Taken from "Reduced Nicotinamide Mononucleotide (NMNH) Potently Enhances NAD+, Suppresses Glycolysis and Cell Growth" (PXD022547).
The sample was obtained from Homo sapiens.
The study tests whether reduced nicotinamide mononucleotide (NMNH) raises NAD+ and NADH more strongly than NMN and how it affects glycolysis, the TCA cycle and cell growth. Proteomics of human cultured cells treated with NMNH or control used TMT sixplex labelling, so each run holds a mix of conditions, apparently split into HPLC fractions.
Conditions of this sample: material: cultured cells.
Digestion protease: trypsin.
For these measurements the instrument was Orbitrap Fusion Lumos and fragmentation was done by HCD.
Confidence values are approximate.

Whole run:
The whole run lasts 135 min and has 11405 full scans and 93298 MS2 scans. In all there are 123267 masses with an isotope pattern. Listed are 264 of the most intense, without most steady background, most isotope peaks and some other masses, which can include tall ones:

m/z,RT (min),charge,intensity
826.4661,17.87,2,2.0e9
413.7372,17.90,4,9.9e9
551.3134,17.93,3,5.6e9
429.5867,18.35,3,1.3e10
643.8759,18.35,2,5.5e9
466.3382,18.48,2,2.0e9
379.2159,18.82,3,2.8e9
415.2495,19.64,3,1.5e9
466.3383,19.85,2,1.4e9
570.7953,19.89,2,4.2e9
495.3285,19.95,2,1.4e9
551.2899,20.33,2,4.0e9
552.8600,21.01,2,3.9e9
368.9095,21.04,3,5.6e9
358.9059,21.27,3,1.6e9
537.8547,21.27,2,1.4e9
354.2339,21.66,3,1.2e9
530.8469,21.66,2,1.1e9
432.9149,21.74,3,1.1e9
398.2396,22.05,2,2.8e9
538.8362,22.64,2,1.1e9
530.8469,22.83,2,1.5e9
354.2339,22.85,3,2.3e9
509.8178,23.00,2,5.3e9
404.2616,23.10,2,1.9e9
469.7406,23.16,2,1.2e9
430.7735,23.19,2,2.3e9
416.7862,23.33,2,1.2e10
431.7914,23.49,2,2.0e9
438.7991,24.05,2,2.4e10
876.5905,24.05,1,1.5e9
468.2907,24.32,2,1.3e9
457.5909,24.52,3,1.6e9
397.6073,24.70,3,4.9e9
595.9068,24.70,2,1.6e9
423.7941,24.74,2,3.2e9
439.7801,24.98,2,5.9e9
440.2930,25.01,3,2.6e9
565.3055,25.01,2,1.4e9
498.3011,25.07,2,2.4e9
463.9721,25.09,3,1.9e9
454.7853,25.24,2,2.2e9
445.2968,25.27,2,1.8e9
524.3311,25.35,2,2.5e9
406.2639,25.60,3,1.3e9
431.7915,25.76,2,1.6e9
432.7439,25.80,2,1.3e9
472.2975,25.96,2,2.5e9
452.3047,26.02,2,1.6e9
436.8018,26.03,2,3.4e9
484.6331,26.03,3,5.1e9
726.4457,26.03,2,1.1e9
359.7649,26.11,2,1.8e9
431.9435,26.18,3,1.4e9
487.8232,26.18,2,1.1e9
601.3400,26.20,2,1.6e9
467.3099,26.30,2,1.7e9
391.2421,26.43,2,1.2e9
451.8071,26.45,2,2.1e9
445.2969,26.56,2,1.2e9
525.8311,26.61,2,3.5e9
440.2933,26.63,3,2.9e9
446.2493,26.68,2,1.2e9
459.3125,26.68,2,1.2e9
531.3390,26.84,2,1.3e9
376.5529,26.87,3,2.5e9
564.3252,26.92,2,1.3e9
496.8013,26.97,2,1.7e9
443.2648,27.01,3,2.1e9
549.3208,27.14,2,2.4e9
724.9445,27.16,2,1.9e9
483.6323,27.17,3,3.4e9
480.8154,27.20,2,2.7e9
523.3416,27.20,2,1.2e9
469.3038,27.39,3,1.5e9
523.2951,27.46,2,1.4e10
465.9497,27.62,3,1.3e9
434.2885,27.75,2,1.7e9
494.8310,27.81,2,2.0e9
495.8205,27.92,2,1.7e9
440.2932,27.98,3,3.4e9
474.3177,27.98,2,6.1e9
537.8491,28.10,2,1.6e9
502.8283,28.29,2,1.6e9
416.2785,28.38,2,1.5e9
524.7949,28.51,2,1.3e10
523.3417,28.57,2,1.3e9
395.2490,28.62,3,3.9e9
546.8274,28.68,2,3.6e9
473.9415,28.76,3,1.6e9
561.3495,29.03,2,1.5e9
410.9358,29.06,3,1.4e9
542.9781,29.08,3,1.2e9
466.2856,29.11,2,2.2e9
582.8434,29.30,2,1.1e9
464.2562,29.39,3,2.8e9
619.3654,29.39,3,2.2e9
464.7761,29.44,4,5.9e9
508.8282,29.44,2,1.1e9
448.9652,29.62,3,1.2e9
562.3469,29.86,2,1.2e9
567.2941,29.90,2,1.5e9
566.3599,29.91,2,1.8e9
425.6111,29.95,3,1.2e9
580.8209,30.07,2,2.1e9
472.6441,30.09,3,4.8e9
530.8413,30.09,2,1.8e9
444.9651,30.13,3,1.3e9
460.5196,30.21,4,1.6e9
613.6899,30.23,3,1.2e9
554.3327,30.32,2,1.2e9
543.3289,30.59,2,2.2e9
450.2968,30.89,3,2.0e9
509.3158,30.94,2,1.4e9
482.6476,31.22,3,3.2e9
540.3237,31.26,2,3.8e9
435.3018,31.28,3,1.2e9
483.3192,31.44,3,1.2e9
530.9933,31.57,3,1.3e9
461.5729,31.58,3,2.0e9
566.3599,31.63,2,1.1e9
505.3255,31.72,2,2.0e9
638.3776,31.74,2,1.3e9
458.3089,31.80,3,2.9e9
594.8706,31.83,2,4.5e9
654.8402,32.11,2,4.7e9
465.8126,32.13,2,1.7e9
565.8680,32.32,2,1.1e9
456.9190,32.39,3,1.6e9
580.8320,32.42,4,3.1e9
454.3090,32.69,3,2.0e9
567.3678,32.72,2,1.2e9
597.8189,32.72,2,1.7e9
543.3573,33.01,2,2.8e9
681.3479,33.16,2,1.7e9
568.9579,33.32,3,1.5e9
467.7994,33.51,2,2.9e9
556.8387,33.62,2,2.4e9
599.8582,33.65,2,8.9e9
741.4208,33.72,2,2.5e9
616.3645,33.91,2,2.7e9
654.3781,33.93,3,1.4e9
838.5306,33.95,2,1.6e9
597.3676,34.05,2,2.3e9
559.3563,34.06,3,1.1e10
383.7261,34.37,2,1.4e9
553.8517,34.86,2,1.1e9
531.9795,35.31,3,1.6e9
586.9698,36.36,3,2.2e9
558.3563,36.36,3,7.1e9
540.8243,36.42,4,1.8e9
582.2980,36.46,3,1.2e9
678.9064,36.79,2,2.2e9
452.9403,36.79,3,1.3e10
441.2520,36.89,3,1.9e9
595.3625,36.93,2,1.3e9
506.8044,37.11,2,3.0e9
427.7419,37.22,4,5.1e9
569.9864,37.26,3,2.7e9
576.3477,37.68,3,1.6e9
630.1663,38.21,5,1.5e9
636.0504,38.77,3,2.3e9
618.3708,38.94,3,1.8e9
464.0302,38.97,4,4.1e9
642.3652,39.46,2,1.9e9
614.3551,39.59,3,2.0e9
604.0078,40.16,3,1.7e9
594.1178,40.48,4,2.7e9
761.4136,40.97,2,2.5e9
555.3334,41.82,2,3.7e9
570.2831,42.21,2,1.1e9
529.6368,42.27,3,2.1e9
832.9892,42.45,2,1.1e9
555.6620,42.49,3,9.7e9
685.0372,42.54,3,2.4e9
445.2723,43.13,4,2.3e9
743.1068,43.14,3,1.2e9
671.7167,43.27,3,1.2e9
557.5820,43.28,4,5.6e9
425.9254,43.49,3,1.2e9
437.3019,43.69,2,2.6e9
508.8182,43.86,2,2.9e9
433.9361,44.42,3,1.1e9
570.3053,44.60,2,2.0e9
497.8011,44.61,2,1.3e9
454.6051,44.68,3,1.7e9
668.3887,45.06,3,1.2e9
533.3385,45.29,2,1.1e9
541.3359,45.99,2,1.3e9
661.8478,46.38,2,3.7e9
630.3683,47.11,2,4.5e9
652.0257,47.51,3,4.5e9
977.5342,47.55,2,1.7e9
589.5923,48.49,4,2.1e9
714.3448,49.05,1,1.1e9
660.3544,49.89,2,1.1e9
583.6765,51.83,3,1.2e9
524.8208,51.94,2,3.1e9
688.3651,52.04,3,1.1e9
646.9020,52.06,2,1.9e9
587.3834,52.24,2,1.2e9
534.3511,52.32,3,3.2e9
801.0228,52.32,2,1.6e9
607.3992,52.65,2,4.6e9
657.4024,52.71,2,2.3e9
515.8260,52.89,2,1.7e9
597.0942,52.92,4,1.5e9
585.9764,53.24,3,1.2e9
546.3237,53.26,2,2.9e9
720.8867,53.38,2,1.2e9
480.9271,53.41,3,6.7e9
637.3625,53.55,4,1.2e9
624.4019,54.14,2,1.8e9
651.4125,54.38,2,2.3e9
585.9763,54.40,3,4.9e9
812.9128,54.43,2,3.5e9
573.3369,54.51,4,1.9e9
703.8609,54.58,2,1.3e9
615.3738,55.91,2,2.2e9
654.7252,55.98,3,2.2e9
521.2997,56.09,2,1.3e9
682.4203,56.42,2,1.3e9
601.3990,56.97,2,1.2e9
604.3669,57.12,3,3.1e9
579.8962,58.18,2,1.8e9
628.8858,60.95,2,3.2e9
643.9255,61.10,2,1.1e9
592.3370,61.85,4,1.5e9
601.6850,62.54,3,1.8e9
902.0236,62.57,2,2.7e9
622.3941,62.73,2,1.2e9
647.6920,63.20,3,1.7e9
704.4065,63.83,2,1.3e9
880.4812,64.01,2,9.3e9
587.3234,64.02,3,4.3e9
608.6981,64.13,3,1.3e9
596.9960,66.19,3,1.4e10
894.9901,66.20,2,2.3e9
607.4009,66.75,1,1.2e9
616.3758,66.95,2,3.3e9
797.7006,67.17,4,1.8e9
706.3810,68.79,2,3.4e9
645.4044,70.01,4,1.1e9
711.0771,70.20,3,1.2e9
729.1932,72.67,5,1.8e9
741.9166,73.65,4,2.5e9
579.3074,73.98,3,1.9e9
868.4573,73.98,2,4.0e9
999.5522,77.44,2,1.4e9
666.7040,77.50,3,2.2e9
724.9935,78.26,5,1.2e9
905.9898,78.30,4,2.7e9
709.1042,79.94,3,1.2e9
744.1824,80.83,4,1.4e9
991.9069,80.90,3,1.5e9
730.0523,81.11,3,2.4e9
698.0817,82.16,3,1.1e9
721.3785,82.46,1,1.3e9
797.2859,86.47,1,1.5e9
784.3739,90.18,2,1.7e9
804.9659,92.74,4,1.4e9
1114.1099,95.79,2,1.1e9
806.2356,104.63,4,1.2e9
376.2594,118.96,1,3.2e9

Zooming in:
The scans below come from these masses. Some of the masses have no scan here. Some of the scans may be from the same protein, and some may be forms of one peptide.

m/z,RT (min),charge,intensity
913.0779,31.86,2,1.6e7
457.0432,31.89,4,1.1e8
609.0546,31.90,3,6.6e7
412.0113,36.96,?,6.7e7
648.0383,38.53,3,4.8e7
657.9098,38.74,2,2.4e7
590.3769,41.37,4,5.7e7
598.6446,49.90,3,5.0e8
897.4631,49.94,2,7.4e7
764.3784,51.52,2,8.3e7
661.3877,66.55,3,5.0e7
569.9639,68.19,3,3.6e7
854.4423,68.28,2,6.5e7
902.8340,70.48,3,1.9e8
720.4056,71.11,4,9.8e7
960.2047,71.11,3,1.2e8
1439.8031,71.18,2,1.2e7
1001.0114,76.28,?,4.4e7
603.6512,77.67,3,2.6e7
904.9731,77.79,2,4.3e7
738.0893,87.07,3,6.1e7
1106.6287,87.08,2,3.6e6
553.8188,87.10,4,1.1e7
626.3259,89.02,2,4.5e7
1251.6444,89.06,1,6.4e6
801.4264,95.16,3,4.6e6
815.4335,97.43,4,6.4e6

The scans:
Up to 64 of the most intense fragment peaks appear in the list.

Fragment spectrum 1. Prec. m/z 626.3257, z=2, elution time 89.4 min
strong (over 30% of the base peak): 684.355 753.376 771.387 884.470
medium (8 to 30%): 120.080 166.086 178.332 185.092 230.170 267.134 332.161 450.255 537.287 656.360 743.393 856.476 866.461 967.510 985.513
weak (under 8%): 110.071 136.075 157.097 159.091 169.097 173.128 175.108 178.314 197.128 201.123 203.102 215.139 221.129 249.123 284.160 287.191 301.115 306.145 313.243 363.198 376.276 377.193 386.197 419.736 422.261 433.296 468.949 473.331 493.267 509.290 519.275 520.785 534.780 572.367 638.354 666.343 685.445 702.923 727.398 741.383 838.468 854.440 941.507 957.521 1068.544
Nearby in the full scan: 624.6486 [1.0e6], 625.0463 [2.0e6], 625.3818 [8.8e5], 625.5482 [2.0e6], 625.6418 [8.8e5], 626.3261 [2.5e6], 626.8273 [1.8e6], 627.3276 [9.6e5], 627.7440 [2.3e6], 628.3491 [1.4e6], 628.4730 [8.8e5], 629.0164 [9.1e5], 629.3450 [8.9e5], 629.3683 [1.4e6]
Interpretation: (tmt)-GYSFSLTTF [0.99]
Annotated peaks:
166.086: y1
267.134: y2
287.191: b1
450.255: b2
537.287: b3
684.355: b4
771.387: b5
884.470: b6
985.513: b7
249.123: y2-H2O
519.275: b3-H2O
666.343: b4-H2O
753.376: b5-H2O
866.461: b6-H2O
967.510: b7-H2O
422.261: a2
509.290: a3
656.360: a4
743.393: a5
856.476: a6
957.521: a7
173.128: int. SL-CO
175.108: int. TT-CO
185.092: int. TT-H2O
197.128: int. LT-H2O
201.123: int. SL
203.102: int. TT
215.139: int. LT
120.080: Imm-F
136.075: Imm-Y
230.170: tag ion

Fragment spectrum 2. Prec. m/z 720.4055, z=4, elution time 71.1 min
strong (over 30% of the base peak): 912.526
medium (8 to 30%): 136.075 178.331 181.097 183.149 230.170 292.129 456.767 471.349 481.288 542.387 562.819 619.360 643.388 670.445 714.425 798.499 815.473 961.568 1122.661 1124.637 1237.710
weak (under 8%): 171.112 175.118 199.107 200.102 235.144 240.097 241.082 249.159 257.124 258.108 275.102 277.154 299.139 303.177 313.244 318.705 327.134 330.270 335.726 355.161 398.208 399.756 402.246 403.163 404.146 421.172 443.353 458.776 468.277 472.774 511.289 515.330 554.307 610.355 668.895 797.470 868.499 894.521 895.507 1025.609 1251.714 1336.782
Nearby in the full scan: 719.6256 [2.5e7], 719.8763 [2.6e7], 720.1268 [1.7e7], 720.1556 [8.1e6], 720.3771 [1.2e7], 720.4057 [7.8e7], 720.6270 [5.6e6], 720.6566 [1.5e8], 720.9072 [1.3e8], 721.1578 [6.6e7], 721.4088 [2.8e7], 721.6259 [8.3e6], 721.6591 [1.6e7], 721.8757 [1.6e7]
Interpretation: K(tmt)LAQQYYLVYQEPIPTAQLVQR [0.99]
Annotated peaks:
175.118: y1
303.177: y2
402.246: y3
515.330: y4
643.388: y5
714.425: y6
815.473: y7
912.526: y8
456.767: y8++
1025.609: y9
1122.661: y10
1251.714: y11
471.349: b2
542.387: b3
670.445: b4
335.726: b4++
798.499: b5
399.756: b5++
961.568: b6
481.288: b6++
1124.637: b7
562.819: b7++
1237.710: b8
619.360: b8++
1336.782: b9
668.895: b9++
797.470: y7-H2O
894.521: y8-H2O
895.507: y8-NH3
472.774: b6-NH3++
554.307: b7-NH3++
610.355: b8-H2O++
330.270: a1
443.353: a2
171.112: int. PT-CO
181.097: int. PT-H2O
199.107: int. PT
200.102: int. AQ
240.097: int. QE-H2O
249.159: int. YL-CO
257.124: int. QQ
258.108: int. QE
277.154: int. YL
292.129: int. QY
299.139: int. YY-CO
327.134: int. YY
355.161: int. QEP
403.163: int. YQE-H2O
421.172: int. YQE
511.289: int. PTAQL
136.075: Imm-Y
230.170: tag ion

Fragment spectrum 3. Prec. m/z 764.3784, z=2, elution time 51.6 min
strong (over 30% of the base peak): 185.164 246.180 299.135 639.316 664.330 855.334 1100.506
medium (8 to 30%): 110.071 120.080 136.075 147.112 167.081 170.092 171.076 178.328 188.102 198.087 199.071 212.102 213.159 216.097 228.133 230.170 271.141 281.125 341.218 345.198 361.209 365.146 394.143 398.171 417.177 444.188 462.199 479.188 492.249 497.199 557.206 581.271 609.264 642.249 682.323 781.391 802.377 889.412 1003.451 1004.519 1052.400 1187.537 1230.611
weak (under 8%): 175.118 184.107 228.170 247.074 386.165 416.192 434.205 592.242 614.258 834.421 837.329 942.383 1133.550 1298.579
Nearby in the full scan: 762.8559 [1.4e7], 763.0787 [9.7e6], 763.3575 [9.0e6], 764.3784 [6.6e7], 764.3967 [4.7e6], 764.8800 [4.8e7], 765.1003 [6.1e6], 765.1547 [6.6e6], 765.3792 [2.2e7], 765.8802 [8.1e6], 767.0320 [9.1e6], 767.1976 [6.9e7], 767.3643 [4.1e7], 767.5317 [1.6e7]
Interpretation: none found

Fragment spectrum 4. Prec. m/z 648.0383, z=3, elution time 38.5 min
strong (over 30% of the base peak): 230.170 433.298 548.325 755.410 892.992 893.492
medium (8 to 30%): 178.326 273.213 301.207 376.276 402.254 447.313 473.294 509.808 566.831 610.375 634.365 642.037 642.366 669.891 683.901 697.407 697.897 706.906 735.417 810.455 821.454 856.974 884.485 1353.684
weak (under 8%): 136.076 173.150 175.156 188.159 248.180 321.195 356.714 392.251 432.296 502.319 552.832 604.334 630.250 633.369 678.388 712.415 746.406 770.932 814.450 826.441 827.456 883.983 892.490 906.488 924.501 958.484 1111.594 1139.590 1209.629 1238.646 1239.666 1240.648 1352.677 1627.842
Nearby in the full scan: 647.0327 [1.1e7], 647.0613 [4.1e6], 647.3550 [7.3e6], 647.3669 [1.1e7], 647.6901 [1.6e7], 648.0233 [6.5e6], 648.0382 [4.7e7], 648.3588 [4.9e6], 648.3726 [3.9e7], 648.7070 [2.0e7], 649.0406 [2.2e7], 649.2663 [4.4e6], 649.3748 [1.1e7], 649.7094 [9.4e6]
Interpretation: (tmt)-ATAMGK(tmt)NYVN(deam)GK(tmt) [0.99]
Annotated peaks:
376.276: y1
433.298: y2
548.325: y3
810.455: y5
924.501: y6
669.891: y8++
735.417: y9++
770.932: y10++
821.454: y11++
301.207: b1
402.254: b2
473.294: b3
604.334: b4
509.808: b6++
566.831: b7++
697.897: b9++
755.410: b10++
746.406: b10-H2O++
273.213: a1
642.037: precursor-H2O+++
642.366: precursor-NH3+++
136.076: Imm-Y
230.170: tag ion

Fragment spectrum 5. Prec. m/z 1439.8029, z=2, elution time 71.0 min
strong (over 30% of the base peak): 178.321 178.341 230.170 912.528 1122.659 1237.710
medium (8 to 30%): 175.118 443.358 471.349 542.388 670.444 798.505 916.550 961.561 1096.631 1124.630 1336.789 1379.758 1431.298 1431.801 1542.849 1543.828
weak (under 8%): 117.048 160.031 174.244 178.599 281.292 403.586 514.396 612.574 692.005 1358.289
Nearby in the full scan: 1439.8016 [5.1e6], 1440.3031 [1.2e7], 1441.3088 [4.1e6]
The same neutral mass as scan 2, at another charge and at about the same time. The peaks in common include that scan's b5, b6, b7, b8, b9, y1, y8 and y10.
Interpretation: K(tmt)LAQQYYLVYQEPIPTAQLVQR [0.98]
Annotated peaks:
175.118: y1
912.528: y8
1122.659: y10
1379.758: y12
1542.849: y13
471.349: b2
542.388: b3
670.444: b4
798.505: b5
961.561: b6
1124.630: b7
1237.710: b8
1336.789: b9
443.358: a2
514.396: a3
1096.631: a7
1431.298: precursor-NH3++
230.170: tag ion
1431.801: precursor-NH3++ 13C

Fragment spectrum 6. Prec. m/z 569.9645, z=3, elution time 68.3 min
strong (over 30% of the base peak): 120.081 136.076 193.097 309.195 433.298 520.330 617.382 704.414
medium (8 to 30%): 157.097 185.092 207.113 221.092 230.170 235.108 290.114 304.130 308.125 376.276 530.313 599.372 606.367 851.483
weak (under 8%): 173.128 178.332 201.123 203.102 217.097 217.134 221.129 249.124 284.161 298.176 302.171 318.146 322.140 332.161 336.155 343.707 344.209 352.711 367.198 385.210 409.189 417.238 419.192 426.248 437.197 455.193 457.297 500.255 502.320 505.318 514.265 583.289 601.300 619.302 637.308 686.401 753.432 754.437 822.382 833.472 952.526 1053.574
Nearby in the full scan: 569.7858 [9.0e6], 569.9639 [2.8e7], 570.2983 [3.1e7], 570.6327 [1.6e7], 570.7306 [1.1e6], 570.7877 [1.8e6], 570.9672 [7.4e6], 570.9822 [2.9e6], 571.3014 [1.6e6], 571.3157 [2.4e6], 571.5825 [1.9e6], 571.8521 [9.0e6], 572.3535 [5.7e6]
Interpretation: GYSFSLTTFSPSGK(tmt) [0.99]
Annotated peaks:
376.276: y1
433.298: y2
520.330: y3
617.382: y4
309.195: y4++
704.414: y5
352.711: y5++
851.483: y6
426.248: y6++
952.526: y7
1053.574: y8
221.092: b2
308.125: b3
455.193: b4
502.320: y3-H2O
599.372: y4-H2O
686.401: y5-H2O
343.707: y5-H2O++
833.472: y6-H2O
417.238: y6-H2O++
290.114: b3-H2O
193.097: a2
157.097: int. SP-CO
173.128: int. SL-CO
185.092: int. SP
201.123: int. SL
203.102: int. TT
207.113: int. SF-CO
217.097: int. SF-H2O
221.129: int. TF-CO
235.108: int. SF
249.124: int. TF
284.161: int. SLT-H2O
302.171: int. SLT
304.130: int. SFS-H2O
318.146: int. TFS-H2O
322.140: int. SFS
332.161: int. FSP
336.155: int. TFS
419.192: int. FSPS
120.081: Imm-F
136.076: Imm-Y
230.170: tag ion

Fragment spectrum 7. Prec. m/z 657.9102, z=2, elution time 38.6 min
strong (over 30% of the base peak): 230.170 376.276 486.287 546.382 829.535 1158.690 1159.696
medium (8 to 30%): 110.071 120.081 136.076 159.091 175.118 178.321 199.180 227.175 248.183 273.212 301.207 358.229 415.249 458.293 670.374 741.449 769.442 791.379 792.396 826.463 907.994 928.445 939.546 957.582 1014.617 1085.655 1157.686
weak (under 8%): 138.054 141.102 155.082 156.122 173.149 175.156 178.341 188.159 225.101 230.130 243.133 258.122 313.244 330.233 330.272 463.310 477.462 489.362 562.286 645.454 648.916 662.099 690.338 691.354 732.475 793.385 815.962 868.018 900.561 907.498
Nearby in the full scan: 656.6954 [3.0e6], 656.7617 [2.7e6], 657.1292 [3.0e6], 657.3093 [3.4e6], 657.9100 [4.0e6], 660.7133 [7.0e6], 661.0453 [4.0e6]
Interpretation: (tmt)-AGGAPSVGIK(tmt) [0.99]
Annotated peaks:
376.276: y1
489.362: y2
546.382: y3
645.454: y4
732.475: y5
829.535: y6
1014.617: y9
301.207: b1
358.229: b2
415.249: b3
486.287: b4
670.374: b6
769.442: b7
826.463: b8
939.546: b9
273.212: a1
330.233: a2
458.293: a4
741.449: a7
230.170: tag ion

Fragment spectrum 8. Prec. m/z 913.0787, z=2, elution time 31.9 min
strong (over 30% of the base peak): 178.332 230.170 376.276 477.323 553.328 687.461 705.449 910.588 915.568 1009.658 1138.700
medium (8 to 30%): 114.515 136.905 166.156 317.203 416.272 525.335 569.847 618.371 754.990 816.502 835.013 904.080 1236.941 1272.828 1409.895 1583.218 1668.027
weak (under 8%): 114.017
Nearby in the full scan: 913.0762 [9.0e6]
Interpretation: (tmt)-SVHK(tmt)VEPITK(tmt) [0.99]
Annotated peaks:
376.276: y1
477.323: y2
687.461: y4
816.502: y5
915.568: y6
1272.828: y7
1409.895: y8
705.449: y8++
754.990: y9++
317.203: b1
416.272: b2
553.328: b3
910.588: b4
1009.658: b5
1138.700: b6
569.847: b6++
525.335: a3
904.080: precursor-H2O++
230.170: tag ion

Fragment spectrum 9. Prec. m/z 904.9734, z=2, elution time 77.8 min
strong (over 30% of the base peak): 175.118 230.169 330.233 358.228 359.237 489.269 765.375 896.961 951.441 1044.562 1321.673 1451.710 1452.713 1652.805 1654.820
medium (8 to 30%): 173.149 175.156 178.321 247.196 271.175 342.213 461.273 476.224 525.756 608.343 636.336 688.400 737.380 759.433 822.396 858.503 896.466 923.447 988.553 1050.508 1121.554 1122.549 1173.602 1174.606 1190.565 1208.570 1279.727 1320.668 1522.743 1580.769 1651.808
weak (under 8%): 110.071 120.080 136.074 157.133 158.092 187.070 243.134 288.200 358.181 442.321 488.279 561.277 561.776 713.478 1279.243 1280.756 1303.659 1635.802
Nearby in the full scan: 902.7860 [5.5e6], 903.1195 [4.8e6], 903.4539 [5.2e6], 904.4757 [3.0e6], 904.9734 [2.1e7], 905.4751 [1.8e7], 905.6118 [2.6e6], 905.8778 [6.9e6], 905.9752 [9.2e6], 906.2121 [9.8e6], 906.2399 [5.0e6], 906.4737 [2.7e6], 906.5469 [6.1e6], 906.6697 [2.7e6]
Interpretation: (tmt)-QMFEGEVASLEALR [0.99]
Annotated peaks:
175.118: y1
288.200: y2
359.237: y3
488.279: y4
688.400: y6
759.433: y7
858.503: y8
1044.562: y10
1173.602: y11
1320.668: y12
1451.710: y13
358.228: b1
489.269: b2
636.336: b3
765.375: b4
822.396: b5
951.441: b6
1050.508: b7
1121.554: b8
1208.570: b9
1321.673: b10
158.092: y1-NH3
271.175: y2-NH3
342.213: y3-NH3
1190.565: b9-H2O
1303.659: b10-H2O
330.233: a1
461.273: a2
608.343: a3
737.380: a4
923.447: a6
896.466: precursor-NH3++
187.070: int. EG
243.134: int. LE
120.080: Imm-F
230.169: tag ion
896.961: precursor-NH3++ 13C
1122.549: b8 13C
1174.606: y11 13C
1452.713: y13 13C

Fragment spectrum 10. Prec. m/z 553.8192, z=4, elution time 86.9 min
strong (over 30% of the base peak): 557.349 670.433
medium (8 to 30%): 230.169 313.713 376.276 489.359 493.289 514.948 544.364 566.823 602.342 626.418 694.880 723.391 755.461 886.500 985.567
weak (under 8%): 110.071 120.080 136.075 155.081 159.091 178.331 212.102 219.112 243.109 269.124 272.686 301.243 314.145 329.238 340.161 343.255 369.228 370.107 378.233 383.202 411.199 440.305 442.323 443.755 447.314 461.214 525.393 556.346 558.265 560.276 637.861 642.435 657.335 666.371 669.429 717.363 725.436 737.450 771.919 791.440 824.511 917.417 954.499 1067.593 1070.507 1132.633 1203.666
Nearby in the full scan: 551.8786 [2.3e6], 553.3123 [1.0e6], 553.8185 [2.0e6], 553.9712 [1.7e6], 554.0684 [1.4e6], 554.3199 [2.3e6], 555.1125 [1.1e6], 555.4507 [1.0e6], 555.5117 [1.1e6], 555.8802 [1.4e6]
Interpretation: (tmt)-VIDLPGGGAAFVMEHLK(tmt) [0.99]
Annotated peaks:
376.276: y1
489.359: y2
626.418: y3
313.713: y3++
755.461: y4
378.233: y4++
886.500: y5
443.755: y5++
985.567: y6
493.289: y6++
1132.633: y7
566.823: y7++
1203.666: y8
602.342: y8++
637.861: y9++
666.371: y10++
694.880: y11++
723.391: y12++
771.919: y13++
514.948: y13+++
329.238: b1
442.323: b2
557.349: b3
670.433: b4
824.511: b6
737.450: y4-H2O
369.228: y4-H2O++
301.243: a1
642.435: a4
155.081: int. PG
212.102: int. PGG
219.112: int. AF
243.109: int. GGGA
269.124: int. PGGG
340.161: int. PGGGA
411.199: int. PGGGAA
110.071: Imm-H
120.080: Imm-F
230.169: tag ion

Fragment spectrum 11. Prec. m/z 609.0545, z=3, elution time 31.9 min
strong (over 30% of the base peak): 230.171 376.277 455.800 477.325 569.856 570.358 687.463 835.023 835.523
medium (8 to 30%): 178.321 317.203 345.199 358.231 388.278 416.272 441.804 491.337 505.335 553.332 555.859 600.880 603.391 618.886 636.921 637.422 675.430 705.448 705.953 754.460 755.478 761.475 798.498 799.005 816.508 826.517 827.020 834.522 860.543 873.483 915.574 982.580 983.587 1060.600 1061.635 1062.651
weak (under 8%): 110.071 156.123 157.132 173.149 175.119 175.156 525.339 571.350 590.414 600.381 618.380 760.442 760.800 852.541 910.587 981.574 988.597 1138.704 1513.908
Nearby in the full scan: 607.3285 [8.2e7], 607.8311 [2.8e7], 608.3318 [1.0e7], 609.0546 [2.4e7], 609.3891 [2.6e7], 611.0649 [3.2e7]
The same neutral mass as scan 8, at another charge and at about the same time. Shared peaks include that scan's b6, b6++, y1, y2, y4, y5, y6 and y8++.
Interpretation: (tmt)-SVHK(tmt)VEPITK(tmt) [0.99]
Annotated peaks:
376.277: y1
477.325: y2
590.414: y3
687.463: y4
816.508: y5
915.574: y6
636.921: y7++
705.448: y8++
317.203: b1
416.272: b2
553.332: b3
910.587: b4
455.800: b4++
505.335: b5++
1138.704: b6
569.856: b6++
618.380: b7++
798.498: y5-H2O
388.278: a2
525.339: a3
110.071: Imm-H
230.171: tag ion
637.422: y7++ 13C

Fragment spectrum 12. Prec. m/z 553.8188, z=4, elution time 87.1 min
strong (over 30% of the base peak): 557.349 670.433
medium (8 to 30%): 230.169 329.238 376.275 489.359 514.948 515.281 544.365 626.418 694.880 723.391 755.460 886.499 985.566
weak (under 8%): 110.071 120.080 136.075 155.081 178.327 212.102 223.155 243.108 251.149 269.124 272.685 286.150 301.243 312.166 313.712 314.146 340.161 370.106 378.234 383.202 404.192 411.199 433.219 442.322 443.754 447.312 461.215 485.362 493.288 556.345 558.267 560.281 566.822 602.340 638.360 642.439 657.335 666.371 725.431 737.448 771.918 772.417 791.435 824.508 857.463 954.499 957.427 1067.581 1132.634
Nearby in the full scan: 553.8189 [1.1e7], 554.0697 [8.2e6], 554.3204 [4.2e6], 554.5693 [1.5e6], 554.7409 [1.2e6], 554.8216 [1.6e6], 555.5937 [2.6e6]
Same precursor as scan 10 and at about the same time. The peaks in common include that scan's y7, y7++, y8++, y10++, y11++, y12++, y13++ and y13+++.
Interpretation: (tmt)-VIDLPGGGAAFVMEHLK(tmt) [0.99]
Annotated peaks:
376.275: y1
489.359: y2
626.418: y3
313.712: y3++
755.460: y4
378.234: y4++
886.499: y5
443.754: y5++
985.566: y6
493.288: y6++
1132.634: y7
566.822: y7++
602.340: y8++
666.371: y10++
694.880: y11++
723.391: y12++
771.918: y13++
514.948: y13+++
329.238: b1
442.322: b2
557.349: b3
670.433: b4
824.508: b6
737.448: y4-H2O
301.243: a1
642.439: a4
155.081: int. PG
212.102: int. PGG
223.155: int. HL-CO
243.108: int. GGGA
251.149: int. HL
269.124: int. PGGG
340.161: int. PGGGA
411.199: int. PGGGAA
110.071: Imm-H
120.080: Imm-F
230.169: tag ion
515.281: y13+++ 13C
772.417: y13++ 13C

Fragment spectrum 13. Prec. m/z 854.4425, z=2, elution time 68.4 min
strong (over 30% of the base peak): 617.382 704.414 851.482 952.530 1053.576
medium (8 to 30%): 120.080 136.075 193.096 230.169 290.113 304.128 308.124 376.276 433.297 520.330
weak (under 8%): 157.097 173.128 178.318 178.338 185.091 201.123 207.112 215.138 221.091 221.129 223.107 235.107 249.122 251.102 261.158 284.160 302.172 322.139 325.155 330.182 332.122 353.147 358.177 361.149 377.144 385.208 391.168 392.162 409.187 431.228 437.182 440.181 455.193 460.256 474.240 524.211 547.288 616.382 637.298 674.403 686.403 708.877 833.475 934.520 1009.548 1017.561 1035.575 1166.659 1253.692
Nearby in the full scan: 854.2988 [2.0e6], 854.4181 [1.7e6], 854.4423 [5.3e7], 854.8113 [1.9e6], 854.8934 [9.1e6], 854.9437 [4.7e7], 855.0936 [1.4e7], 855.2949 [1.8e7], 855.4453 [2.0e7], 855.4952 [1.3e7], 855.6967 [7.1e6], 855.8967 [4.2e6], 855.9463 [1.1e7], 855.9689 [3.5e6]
The same neutral mass as scan 6, in a different charge state and at about the same time. The peaks in common include scan 6's y1, y2, y3, y4, y5, y6, y7 and y8.
Interpretation: GYSFSLTTFSPSGK(tmt) [0.99]
Annotated peaks:
376.276: y1
433.297: y2
520.330: y3
617.382: y4
704.414: y5
851.482: y6
952.530: y7
1053.576: y8
1166.659: y9
1253.692: y10
221.091: b2
308.124: b3
455.193: b4
686.403: y5-H2O
833.475: y6-H2O
934.520: y7-H2O
1035.575: y8-H2O
290.113: b3-H2O
437.182: b4-H2O
524.211: b5-H2O
637.298: b6-H2O
193.096: a2
157.097: int. SP-CO
173.128: int. SL-CO
185.091: int. SP
201.123: int. SL
207.112: int. SF-CO
215.138: int. LT
221.129: int. TF-CO
223.107: int. YS-CO
235.107: int. SF
249.122: int. TF
251.102: int. YS
284.160: int. SLT-H2O
302.172: int. SLT
304.128: int. SFS-H2O
322.139: int. SFS
120.080: Imm-F
136.075: Imm-Y
230.169: tag ion

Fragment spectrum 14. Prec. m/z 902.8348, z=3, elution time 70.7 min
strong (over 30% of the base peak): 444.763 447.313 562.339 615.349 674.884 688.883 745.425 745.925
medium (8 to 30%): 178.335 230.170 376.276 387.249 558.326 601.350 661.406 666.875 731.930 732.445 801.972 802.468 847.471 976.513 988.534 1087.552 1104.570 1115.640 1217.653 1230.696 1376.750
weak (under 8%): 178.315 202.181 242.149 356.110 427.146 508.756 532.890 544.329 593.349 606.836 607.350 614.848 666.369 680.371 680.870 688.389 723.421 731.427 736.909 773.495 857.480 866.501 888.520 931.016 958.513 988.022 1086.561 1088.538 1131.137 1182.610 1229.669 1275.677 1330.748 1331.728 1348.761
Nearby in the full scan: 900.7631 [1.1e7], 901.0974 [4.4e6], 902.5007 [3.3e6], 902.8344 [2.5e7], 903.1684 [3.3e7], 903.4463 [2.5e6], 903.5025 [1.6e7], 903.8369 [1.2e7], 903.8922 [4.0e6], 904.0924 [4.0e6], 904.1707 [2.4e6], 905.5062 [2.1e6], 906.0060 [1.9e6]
Interpretation: not identified

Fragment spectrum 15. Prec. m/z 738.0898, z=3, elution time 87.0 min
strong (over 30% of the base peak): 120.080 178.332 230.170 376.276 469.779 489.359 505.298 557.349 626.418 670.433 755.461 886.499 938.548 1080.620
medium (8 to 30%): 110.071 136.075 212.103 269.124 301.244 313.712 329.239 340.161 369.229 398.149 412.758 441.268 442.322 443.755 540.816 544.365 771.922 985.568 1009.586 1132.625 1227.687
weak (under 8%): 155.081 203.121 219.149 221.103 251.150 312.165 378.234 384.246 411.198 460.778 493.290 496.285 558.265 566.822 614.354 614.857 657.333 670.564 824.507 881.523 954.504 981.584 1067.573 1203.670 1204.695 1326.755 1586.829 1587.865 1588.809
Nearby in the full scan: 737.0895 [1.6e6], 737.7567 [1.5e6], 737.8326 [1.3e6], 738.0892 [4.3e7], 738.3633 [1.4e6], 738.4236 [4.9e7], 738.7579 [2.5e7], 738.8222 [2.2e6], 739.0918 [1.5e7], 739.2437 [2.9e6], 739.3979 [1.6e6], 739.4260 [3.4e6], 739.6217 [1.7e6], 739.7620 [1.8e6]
The same neutral mass as scan 10, in a different charge state and at about the same time. The peaks in common include scan 10's y5, y5++, y6, y6++, y7, y7++, y8 and y13++.
Interpretation: (tmt)-VIDLPGGGAAFVMEHLK(tmt) [0.99]
Annotated peaks:
376.276: y1
489.359: y2
626.418: y3
313.712: y3++
755.461: y4
378.234: y4++
886.499: y5
443.755: y5++
985.568: y6
493.290: y6++
1132.625: y7
566.822: y7++
1203.670: y8
771.922: y13++
329.239: b1
442.322: b2
557.349: b3
670.433: b4
824.507: b6
881.523: b7
938.548: b8
1009.586: b9
1080.620: b10
1227.687: b11
1326.755: b12
1586.829: b14
369.229: y4-H2O++
301.244: a1
155.081: int. PG
212.103: int. PGG
251.150: int. HL
269.124: int. PGGG
340.161: int. PGGGA
398.149: int. MEH
411.198: int. PGGGAA
110.071: Imm-H
120.080: Imm-F
230.170: tag ion

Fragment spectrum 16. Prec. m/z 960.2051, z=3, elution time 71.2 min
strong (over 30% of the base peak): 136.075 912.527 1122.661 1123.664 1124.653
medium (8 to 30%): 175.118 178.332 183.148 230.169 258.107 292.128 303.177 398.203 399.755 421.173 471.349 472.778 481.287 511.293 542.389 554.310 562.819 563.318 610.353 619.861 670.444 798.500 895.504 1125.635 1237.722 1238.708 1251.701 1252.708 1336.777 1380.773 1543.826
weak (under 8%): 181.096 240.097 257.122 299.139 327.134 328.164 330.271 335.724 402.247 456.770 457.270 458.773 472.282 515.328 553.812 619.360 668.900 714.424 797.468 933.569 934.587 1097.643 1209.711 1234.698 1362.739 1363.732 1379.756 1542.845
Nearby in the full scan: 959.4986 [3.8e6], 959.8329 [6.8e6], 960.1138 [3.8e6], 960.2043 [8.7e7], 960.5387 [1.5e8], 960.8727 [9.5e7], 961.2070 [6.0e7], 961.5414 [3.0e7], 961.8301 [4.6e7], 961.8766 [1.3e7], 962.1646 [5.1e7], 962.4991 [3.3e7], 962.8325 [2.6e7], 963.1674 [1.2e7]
Same neutral mass as scan 2, at another charge and at about the same time. Recurring here: scan 2's y2, y3, y4, y6, y8, y8++, y10 and y11.
Interpretation: K(tmt)LAQQYYLVYQEPIPTAQLVQR [0.98]
Annotated peaks:
175.118: y1
303.177: y2
402.247: y3
515.328: y4
714.424: y6
912.527: y8
456.770: y8++
1122.661: y10
1251.701: y11
1379.756: y12
1542.845: y13
471.349: b2
542.389: b3
670.444: b4
335.724: b4++
798.500: b5
399.755: b5++
481.287: b6++
562.819: b7++
1237.722: b8
619.360: b8++
1336.777: b9
668.900: b9++
797.468: y7-H2O
895.504: y8-NH3
1362.739: y12-NH3
472.282: b6-H2O++
472.778: b6-NH3++
553.812: b7-H2O++
554.310: b7-NH3++
610.353: b8-H2O++
330.271: a1
1209.711: a8
240.097: int. QE-H2O
257.122: int. QQ
258.107: int. QE
292.128: int. QY
299.139: int. YY-CO
327.134: int. YY
328.164: int. AQQ
398.203: int. PTAQ
421.173: int. YQE
136.075: Imm-Y
230.169: tag ion
457.270: y8++ 13C
563.318: b7++ 13C
619.861: b8++ 13C
1123.664: y10 13C
1252.708: y11 13C
1363.732: y12-NH3 13C

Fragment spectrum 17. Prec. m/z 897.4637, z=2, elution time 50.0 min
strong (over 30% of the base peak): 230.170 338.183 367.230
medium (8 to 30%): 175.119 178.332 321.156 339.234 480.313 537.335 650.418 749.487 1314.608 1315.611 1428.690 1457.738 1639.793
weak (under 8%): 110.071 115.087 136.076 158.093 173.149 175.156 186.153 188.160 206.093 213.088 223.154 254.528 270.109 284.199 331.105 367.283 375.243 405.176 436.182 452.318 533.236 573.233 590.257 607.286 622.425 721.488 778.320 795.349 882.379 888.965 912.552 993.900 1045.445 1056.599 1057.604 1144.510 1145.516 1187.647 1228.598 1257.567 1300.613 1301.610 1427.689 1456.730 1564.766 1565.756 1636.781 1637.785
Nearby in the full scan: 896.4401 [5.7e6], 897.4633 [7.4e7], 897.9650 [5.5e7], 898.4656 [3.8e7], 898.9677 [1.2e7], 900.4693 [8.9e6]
Interpretation: (tmt)-HIGLVYSGMGPDYR [0.99]
Annotated peaks:
175.119: y1
338.183: y2
607.286: y5
795.349: y7
882.379: y8
1045.445: y9
1144.510: y10
1314.608: y12
1427.689: y13
367.230: b1
480.313: b2
537.335: b3
650.418: b4
749.487: b5
912.552: b6
1056.599: b8
1187.647: b9
158.093: y1-NH3
321.156: y2-NH3
436.182: y3-NH3
533.236: y4-NH3
590.257: y5-NH3
778.320: y7-NH3
339.234: a1
452.318: a2
622.425: a4
721.488: a5
213.088: int. PD
270.109: int. GPD
284.199: int. IGL
110.071: Imm-H
136.076: Imm-Y
230.170: tag ion
1057.604: b8 13C
1145.516: y10 13C
1315.611: y12 13C

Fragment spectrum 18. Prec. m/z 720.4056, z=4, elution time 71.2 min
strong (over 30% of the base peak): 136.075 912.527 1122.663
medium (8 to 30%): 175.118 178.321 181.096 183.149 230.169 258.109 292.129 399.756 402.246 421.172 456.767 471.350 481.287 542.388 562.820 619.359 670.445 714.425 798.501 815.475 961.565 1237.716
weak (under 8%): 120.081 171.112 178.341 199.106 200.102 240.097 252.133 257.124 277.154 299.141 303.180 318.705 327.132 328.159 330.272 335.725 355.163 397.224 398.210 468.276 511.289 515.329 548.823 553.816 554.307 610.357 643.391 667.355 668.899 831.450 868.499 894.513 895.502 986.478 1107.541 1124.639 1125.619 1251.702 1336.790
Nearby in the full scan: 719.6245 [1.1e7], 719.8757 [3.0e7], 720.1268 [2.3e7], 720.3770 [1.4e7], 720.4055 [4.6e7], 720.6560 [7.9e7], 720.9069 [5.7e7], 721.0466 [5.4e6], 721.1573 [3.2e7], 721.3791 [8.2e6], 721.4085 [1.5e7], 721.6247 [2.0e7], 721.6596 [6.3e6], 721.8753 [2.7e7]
The same neutral mass as scan 16, at another charge and at about the same time. Shared peaks include that scan's y2, y3, y4, y6, y8, y8++, y10 and y11.
Interpretation: K(tmt)LAQQYYLVYQEPIPTAQLVQR [0.99]
Annotated peaks:
175.118: y1
303.180: y2
402.246: y3
515.329: y4
643.391: y5
714.425: y6
815.475: y7
912.527: y8
456.767: y8++
1122.663: y10
1251.702: y11
471.350: b2
542.388: b3
670.445: b4
335.725: b4++
798.501: b5
399.756: b5++
961.565: b6
481.287: b6++
1124.639: b7
562.820: b7++
1237.716: b8
619.359: b8++
1336.790: b9
668.899: b9++
894.513: y8-H2O
895.502: y8-NH3
553.816: b7-H2O++
554.307: b7-NH3++
610.357: b8-H2O++
330.272: a1
171.112: int. PT-CO
181.096: int. PT-H2O
199.106: int. PT
200.102: int. AQ
240.097: int. QE-H2O
257.124: int. QQ
258.109: int. QE
277.154: int. YL
292.129: int. QY
299.141: int. YY-CO
327.132: int. YY
328.159: int. AQQ
355.163: int. QEP
421.172: int. YQE
511.289: int. PTAQL
136.075: Imm-Y
230.169: tag ion

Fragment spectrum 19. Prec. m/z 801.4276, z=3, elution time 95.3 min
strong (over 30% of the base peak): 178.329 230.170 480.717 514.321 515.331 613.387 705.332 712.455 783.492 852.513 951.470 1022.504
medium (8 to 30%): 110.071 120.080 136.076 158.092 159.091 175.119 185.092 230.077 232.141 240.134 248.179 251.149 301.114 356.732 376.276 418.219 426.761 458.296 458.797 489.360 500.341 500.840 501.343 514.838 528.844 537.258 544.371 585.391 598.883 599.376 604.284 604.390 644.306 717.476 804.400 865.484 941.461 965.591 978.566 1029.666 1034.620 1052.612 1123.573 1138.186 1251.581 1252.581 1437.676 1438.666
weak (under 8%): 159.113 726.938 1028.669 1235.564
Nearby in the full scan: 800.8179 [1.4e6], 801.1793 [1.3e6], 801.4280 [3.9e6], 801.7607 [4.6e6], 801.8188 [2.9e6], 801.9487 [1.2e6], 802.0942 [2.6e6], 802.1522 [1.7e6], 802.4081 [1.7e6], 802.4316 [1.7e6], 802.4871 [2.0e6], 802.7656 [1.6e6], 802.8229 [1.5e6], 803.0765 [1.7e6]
Interpretation: unassigned

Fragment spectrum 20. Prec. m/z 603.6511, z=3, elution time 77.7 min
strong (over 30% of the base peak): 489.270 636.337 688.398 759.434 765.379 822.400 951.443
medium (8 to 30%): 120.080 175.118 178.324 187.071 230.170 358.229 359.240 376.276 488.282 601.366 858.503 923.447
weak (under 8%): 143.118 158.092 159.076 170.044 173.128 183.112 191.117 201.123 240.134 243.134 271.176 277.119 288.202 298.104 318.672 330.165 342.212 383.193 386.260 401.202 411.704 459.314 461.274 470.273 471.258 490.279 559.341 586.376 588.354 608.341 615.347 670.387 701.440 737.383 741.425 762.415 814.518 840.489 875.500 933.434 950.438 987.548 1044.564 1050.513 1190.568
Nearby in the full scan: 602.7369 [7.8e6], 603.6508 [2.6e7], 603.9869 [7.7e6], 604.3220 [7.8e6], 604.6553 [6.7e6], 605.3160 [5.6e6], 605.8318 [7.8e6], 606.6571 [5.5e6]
Same neutral mass as scan 9, in a different charge state and at about the same time. Recurring here: scan 9's y1, y2, y3, y4, y6, y7, y8 and y10.
Interpretation: (tmt)-QMFEGEVASLEALR [0.99]
Annotated peaks:
175.118: y1
288.202: y2
359.240: y3
488.282: y4
601.366: y5
688.398: y6
759.434: y7
858.503: y8
987.548: y9
1044.564: y10
358.229: b1
489.270: b2
636.337: b3
765.379: b4
822.400: b5
951.443: b6
1050.513: b7
158.092: y1-NH3
271.176: y2-NH3
342.212: y3-NH3
470.273: y4-H2O
670.387: y6-H2O
741.425: y7-H2O
840.489: y8-H2O
471.258: b2-H2O
933.434: b6-H2O
1190.568: b9-H2O
461.274: a2
608.341: a3
737.383: a4
923.447: a6
159.076: int. AS
173.128: int. SL-CO
183.112: int. SL-H2O
187.071: int. EG
201.123: int. SL
243.134: int. LE
277.119: int. FE
330.165: int. SLE
401.202: int. ASLE
120.080: Imm-F
230.170: tag ion

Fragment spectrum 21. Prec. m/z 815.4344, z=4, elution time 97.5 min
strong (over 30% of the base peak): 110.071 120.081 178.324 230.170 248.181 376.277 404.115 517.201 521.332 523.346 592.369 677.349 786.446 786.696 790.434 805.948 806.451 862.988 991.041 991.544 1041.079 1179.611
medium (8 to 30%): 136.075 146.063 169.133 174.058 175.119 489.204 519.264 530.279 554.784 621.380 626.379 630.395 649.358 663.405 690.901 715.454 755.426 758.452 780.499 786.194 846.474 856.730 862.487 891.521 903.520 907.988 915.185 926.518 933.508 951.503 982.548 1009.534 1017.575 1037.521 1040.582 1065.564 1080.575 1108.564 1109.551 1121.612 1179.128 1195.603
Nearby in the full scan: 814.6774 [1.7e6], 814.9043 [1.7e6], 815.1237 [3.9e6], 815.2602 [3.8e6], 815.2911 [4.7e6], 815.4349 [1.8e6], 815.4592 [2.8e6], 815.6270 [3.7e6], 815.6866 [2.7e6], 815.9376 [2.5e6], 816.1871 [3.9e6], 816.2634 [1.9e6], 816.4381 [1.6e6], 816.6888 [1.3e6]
Interpretation: (ac)-MDDIYK(tmt)AAVEQLTEEQK(tmt)NEFK(tmt) [0.99]
Annotated peaks:
376.277: y1
523.346: y2
626.379: y6++
690.901: y7++
755.426: y8++
805.948: y9++
862.487: y10++
926.518: y11++
991.041: y12++
1040.582: y13++
174.058: b1
404.115: b3
517.201: b4
1037.521: b6
519.264: b6++
1108.564: b7
554.784: b7++
146.063: a1
489.204: a4
1009.534: a6
592.369: int. YK(tmt)A
663.405: int. YK(tmt)AA
120.081: Imm-F
136.075: Imm-Y
230.170: tag ion
806.451: y9++ 13C
862.988: y10++ 13C
991.544: y12++ 13C
1041.079: y13++ 13C

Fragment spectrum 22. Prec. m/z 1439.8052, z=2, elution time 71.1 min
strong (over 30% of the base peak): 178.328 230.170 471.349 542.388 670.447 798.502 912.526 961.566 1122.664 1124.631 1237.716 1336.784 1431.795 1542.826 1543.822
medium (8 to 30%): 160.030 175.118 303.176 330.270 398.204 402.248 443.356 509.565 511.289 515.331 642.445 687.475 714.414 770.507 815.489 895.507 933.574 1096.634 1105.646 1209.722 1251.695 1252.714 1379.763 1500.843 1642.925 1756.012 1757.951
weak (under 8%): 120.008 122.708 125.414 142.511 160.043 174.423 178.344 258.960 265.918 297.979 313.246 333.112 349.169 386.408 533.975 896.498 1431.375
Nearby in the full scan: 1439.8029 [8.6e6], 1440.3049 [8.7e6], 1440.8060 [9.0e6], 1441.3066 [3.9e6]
The same neutral mass as scan 16, at another charge and at about the same time. Recurring here: that scan's y2, y3, y4, y8, y10, y11, y12 and y13.
Interpretation: K(tmt)LAQQYYLVYQEPIPTAQLVQR [0.99]
Annotated peaks:
175.118: y1
303.176: y2
402.248: y3
515.331: y4
912.526: y8
1122.664: y10
1251.695: y11
1379.763: y12
1542.826: y13
471.349: b2
542.388: b3
670.447: b4
798.502: b5
961.566: b6
1124.631: b7
1237.716: b8
1336.784: b9
895.507: y8-NH3
1105.646: y10-NH3
330.270: a1
443.356: a2
770.507: a5
933.574: a6
1096.634: a7
1209.722: a8
398.204: int. PTAQ
511.289: int. PTAQL
230.170: tag ion
1543.822: y13 13C

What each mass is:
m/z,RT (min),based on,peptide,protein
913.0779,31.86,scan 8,(tmt)-SVHK(tmt)VEPITK(tmt),PSMA2
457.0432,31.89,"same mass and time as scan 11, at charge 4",(tmt)-SVHK(tmt)VEPITK(tmt),PSMA2
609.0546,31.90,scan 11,(tmt)-SVHK(tmt)VEPITK(tmt),PSMA2
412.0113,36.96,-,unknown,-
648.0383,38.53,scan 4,(tmt)-ATAMGK(tmt)NYVN(deam)GK(tmt),PSMA2
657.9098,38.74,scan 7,(tmt)-AGGAPSVGIK(tmt),PSMA2
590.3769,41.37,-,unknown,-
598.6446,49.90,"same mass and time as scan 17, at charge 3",(tmt)-HIGLVYSGMGPDYR,PSMA2
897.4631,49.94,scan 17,(tmt)-HIGLVYSGMGPDYR,PSMA2
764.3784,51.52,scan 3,unknown,-
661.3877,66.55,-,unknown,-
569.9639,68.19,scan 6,GYSFSLTTFSPSGK(tmt),PSMA2
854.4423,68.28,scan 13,GYSFSLTTFSPSGK(tmt),PSMA2
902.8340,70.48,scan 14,unknown,-
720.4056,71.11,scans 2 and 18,K(tmt)LAQQYYLVYQEPIPTAQLVQR,PSMA2
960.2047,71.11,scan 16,K(tmt)LAQQYYLVYQEPIPTAQLVQR,PSMA2
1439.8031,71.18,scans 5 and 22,K(tmt)LAQQYYLVYQEPIPTAQLVQR,PSMA2
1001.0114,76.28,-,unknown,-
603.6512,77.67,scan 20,(tmt)-QMFEGEVASLEALR,FN3K
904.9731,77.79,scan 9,(tmt)-QMFEGEVASLEALR,FN3K
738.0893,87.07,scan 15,(tmt)-VIDLPGGGAAFVMEHLK(tmt),FN3K
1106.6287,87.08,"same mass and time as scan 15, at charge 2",(tmt)-VIDLPGGGAAFVMEHLK(tmt),FN3K
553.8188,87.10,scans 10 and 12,(tmt)-VIDLPGGGAAFVMEHLK(tmt),FN3K
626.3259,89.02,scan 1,(tmt)-GYSFSLTTF,PSMA2
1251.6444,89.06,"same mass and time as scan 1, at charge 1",(tmt)-GYSFSLTTF,PSMA2
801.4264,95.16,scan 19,unknown,-
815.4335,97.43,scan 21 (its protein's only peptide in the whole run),(ac)-MDDIYK(tmt)AAVEQLTEEQK(tmt)NEFK(tmt),TNNC1 (rests on one peptide)

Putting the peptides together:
- Scans 1, 2, 4, 5, 6, 7, 8, 11, 13, 16, 17, 18 and 22: 7 peptides of Proteasome subunit alpha type-2 (PSMA2, P25787). These scans cover residues 5-18, 30-39, 61-84, 92-113 and 160-171 of its 234 residues.
- Scans 9, 10, 12, 15 and 20: 2 peptides of Fructosamine-3-kinase (FN3K, Q9H479). These scans cover residues 50-63 and 76-92 of its 309 residues.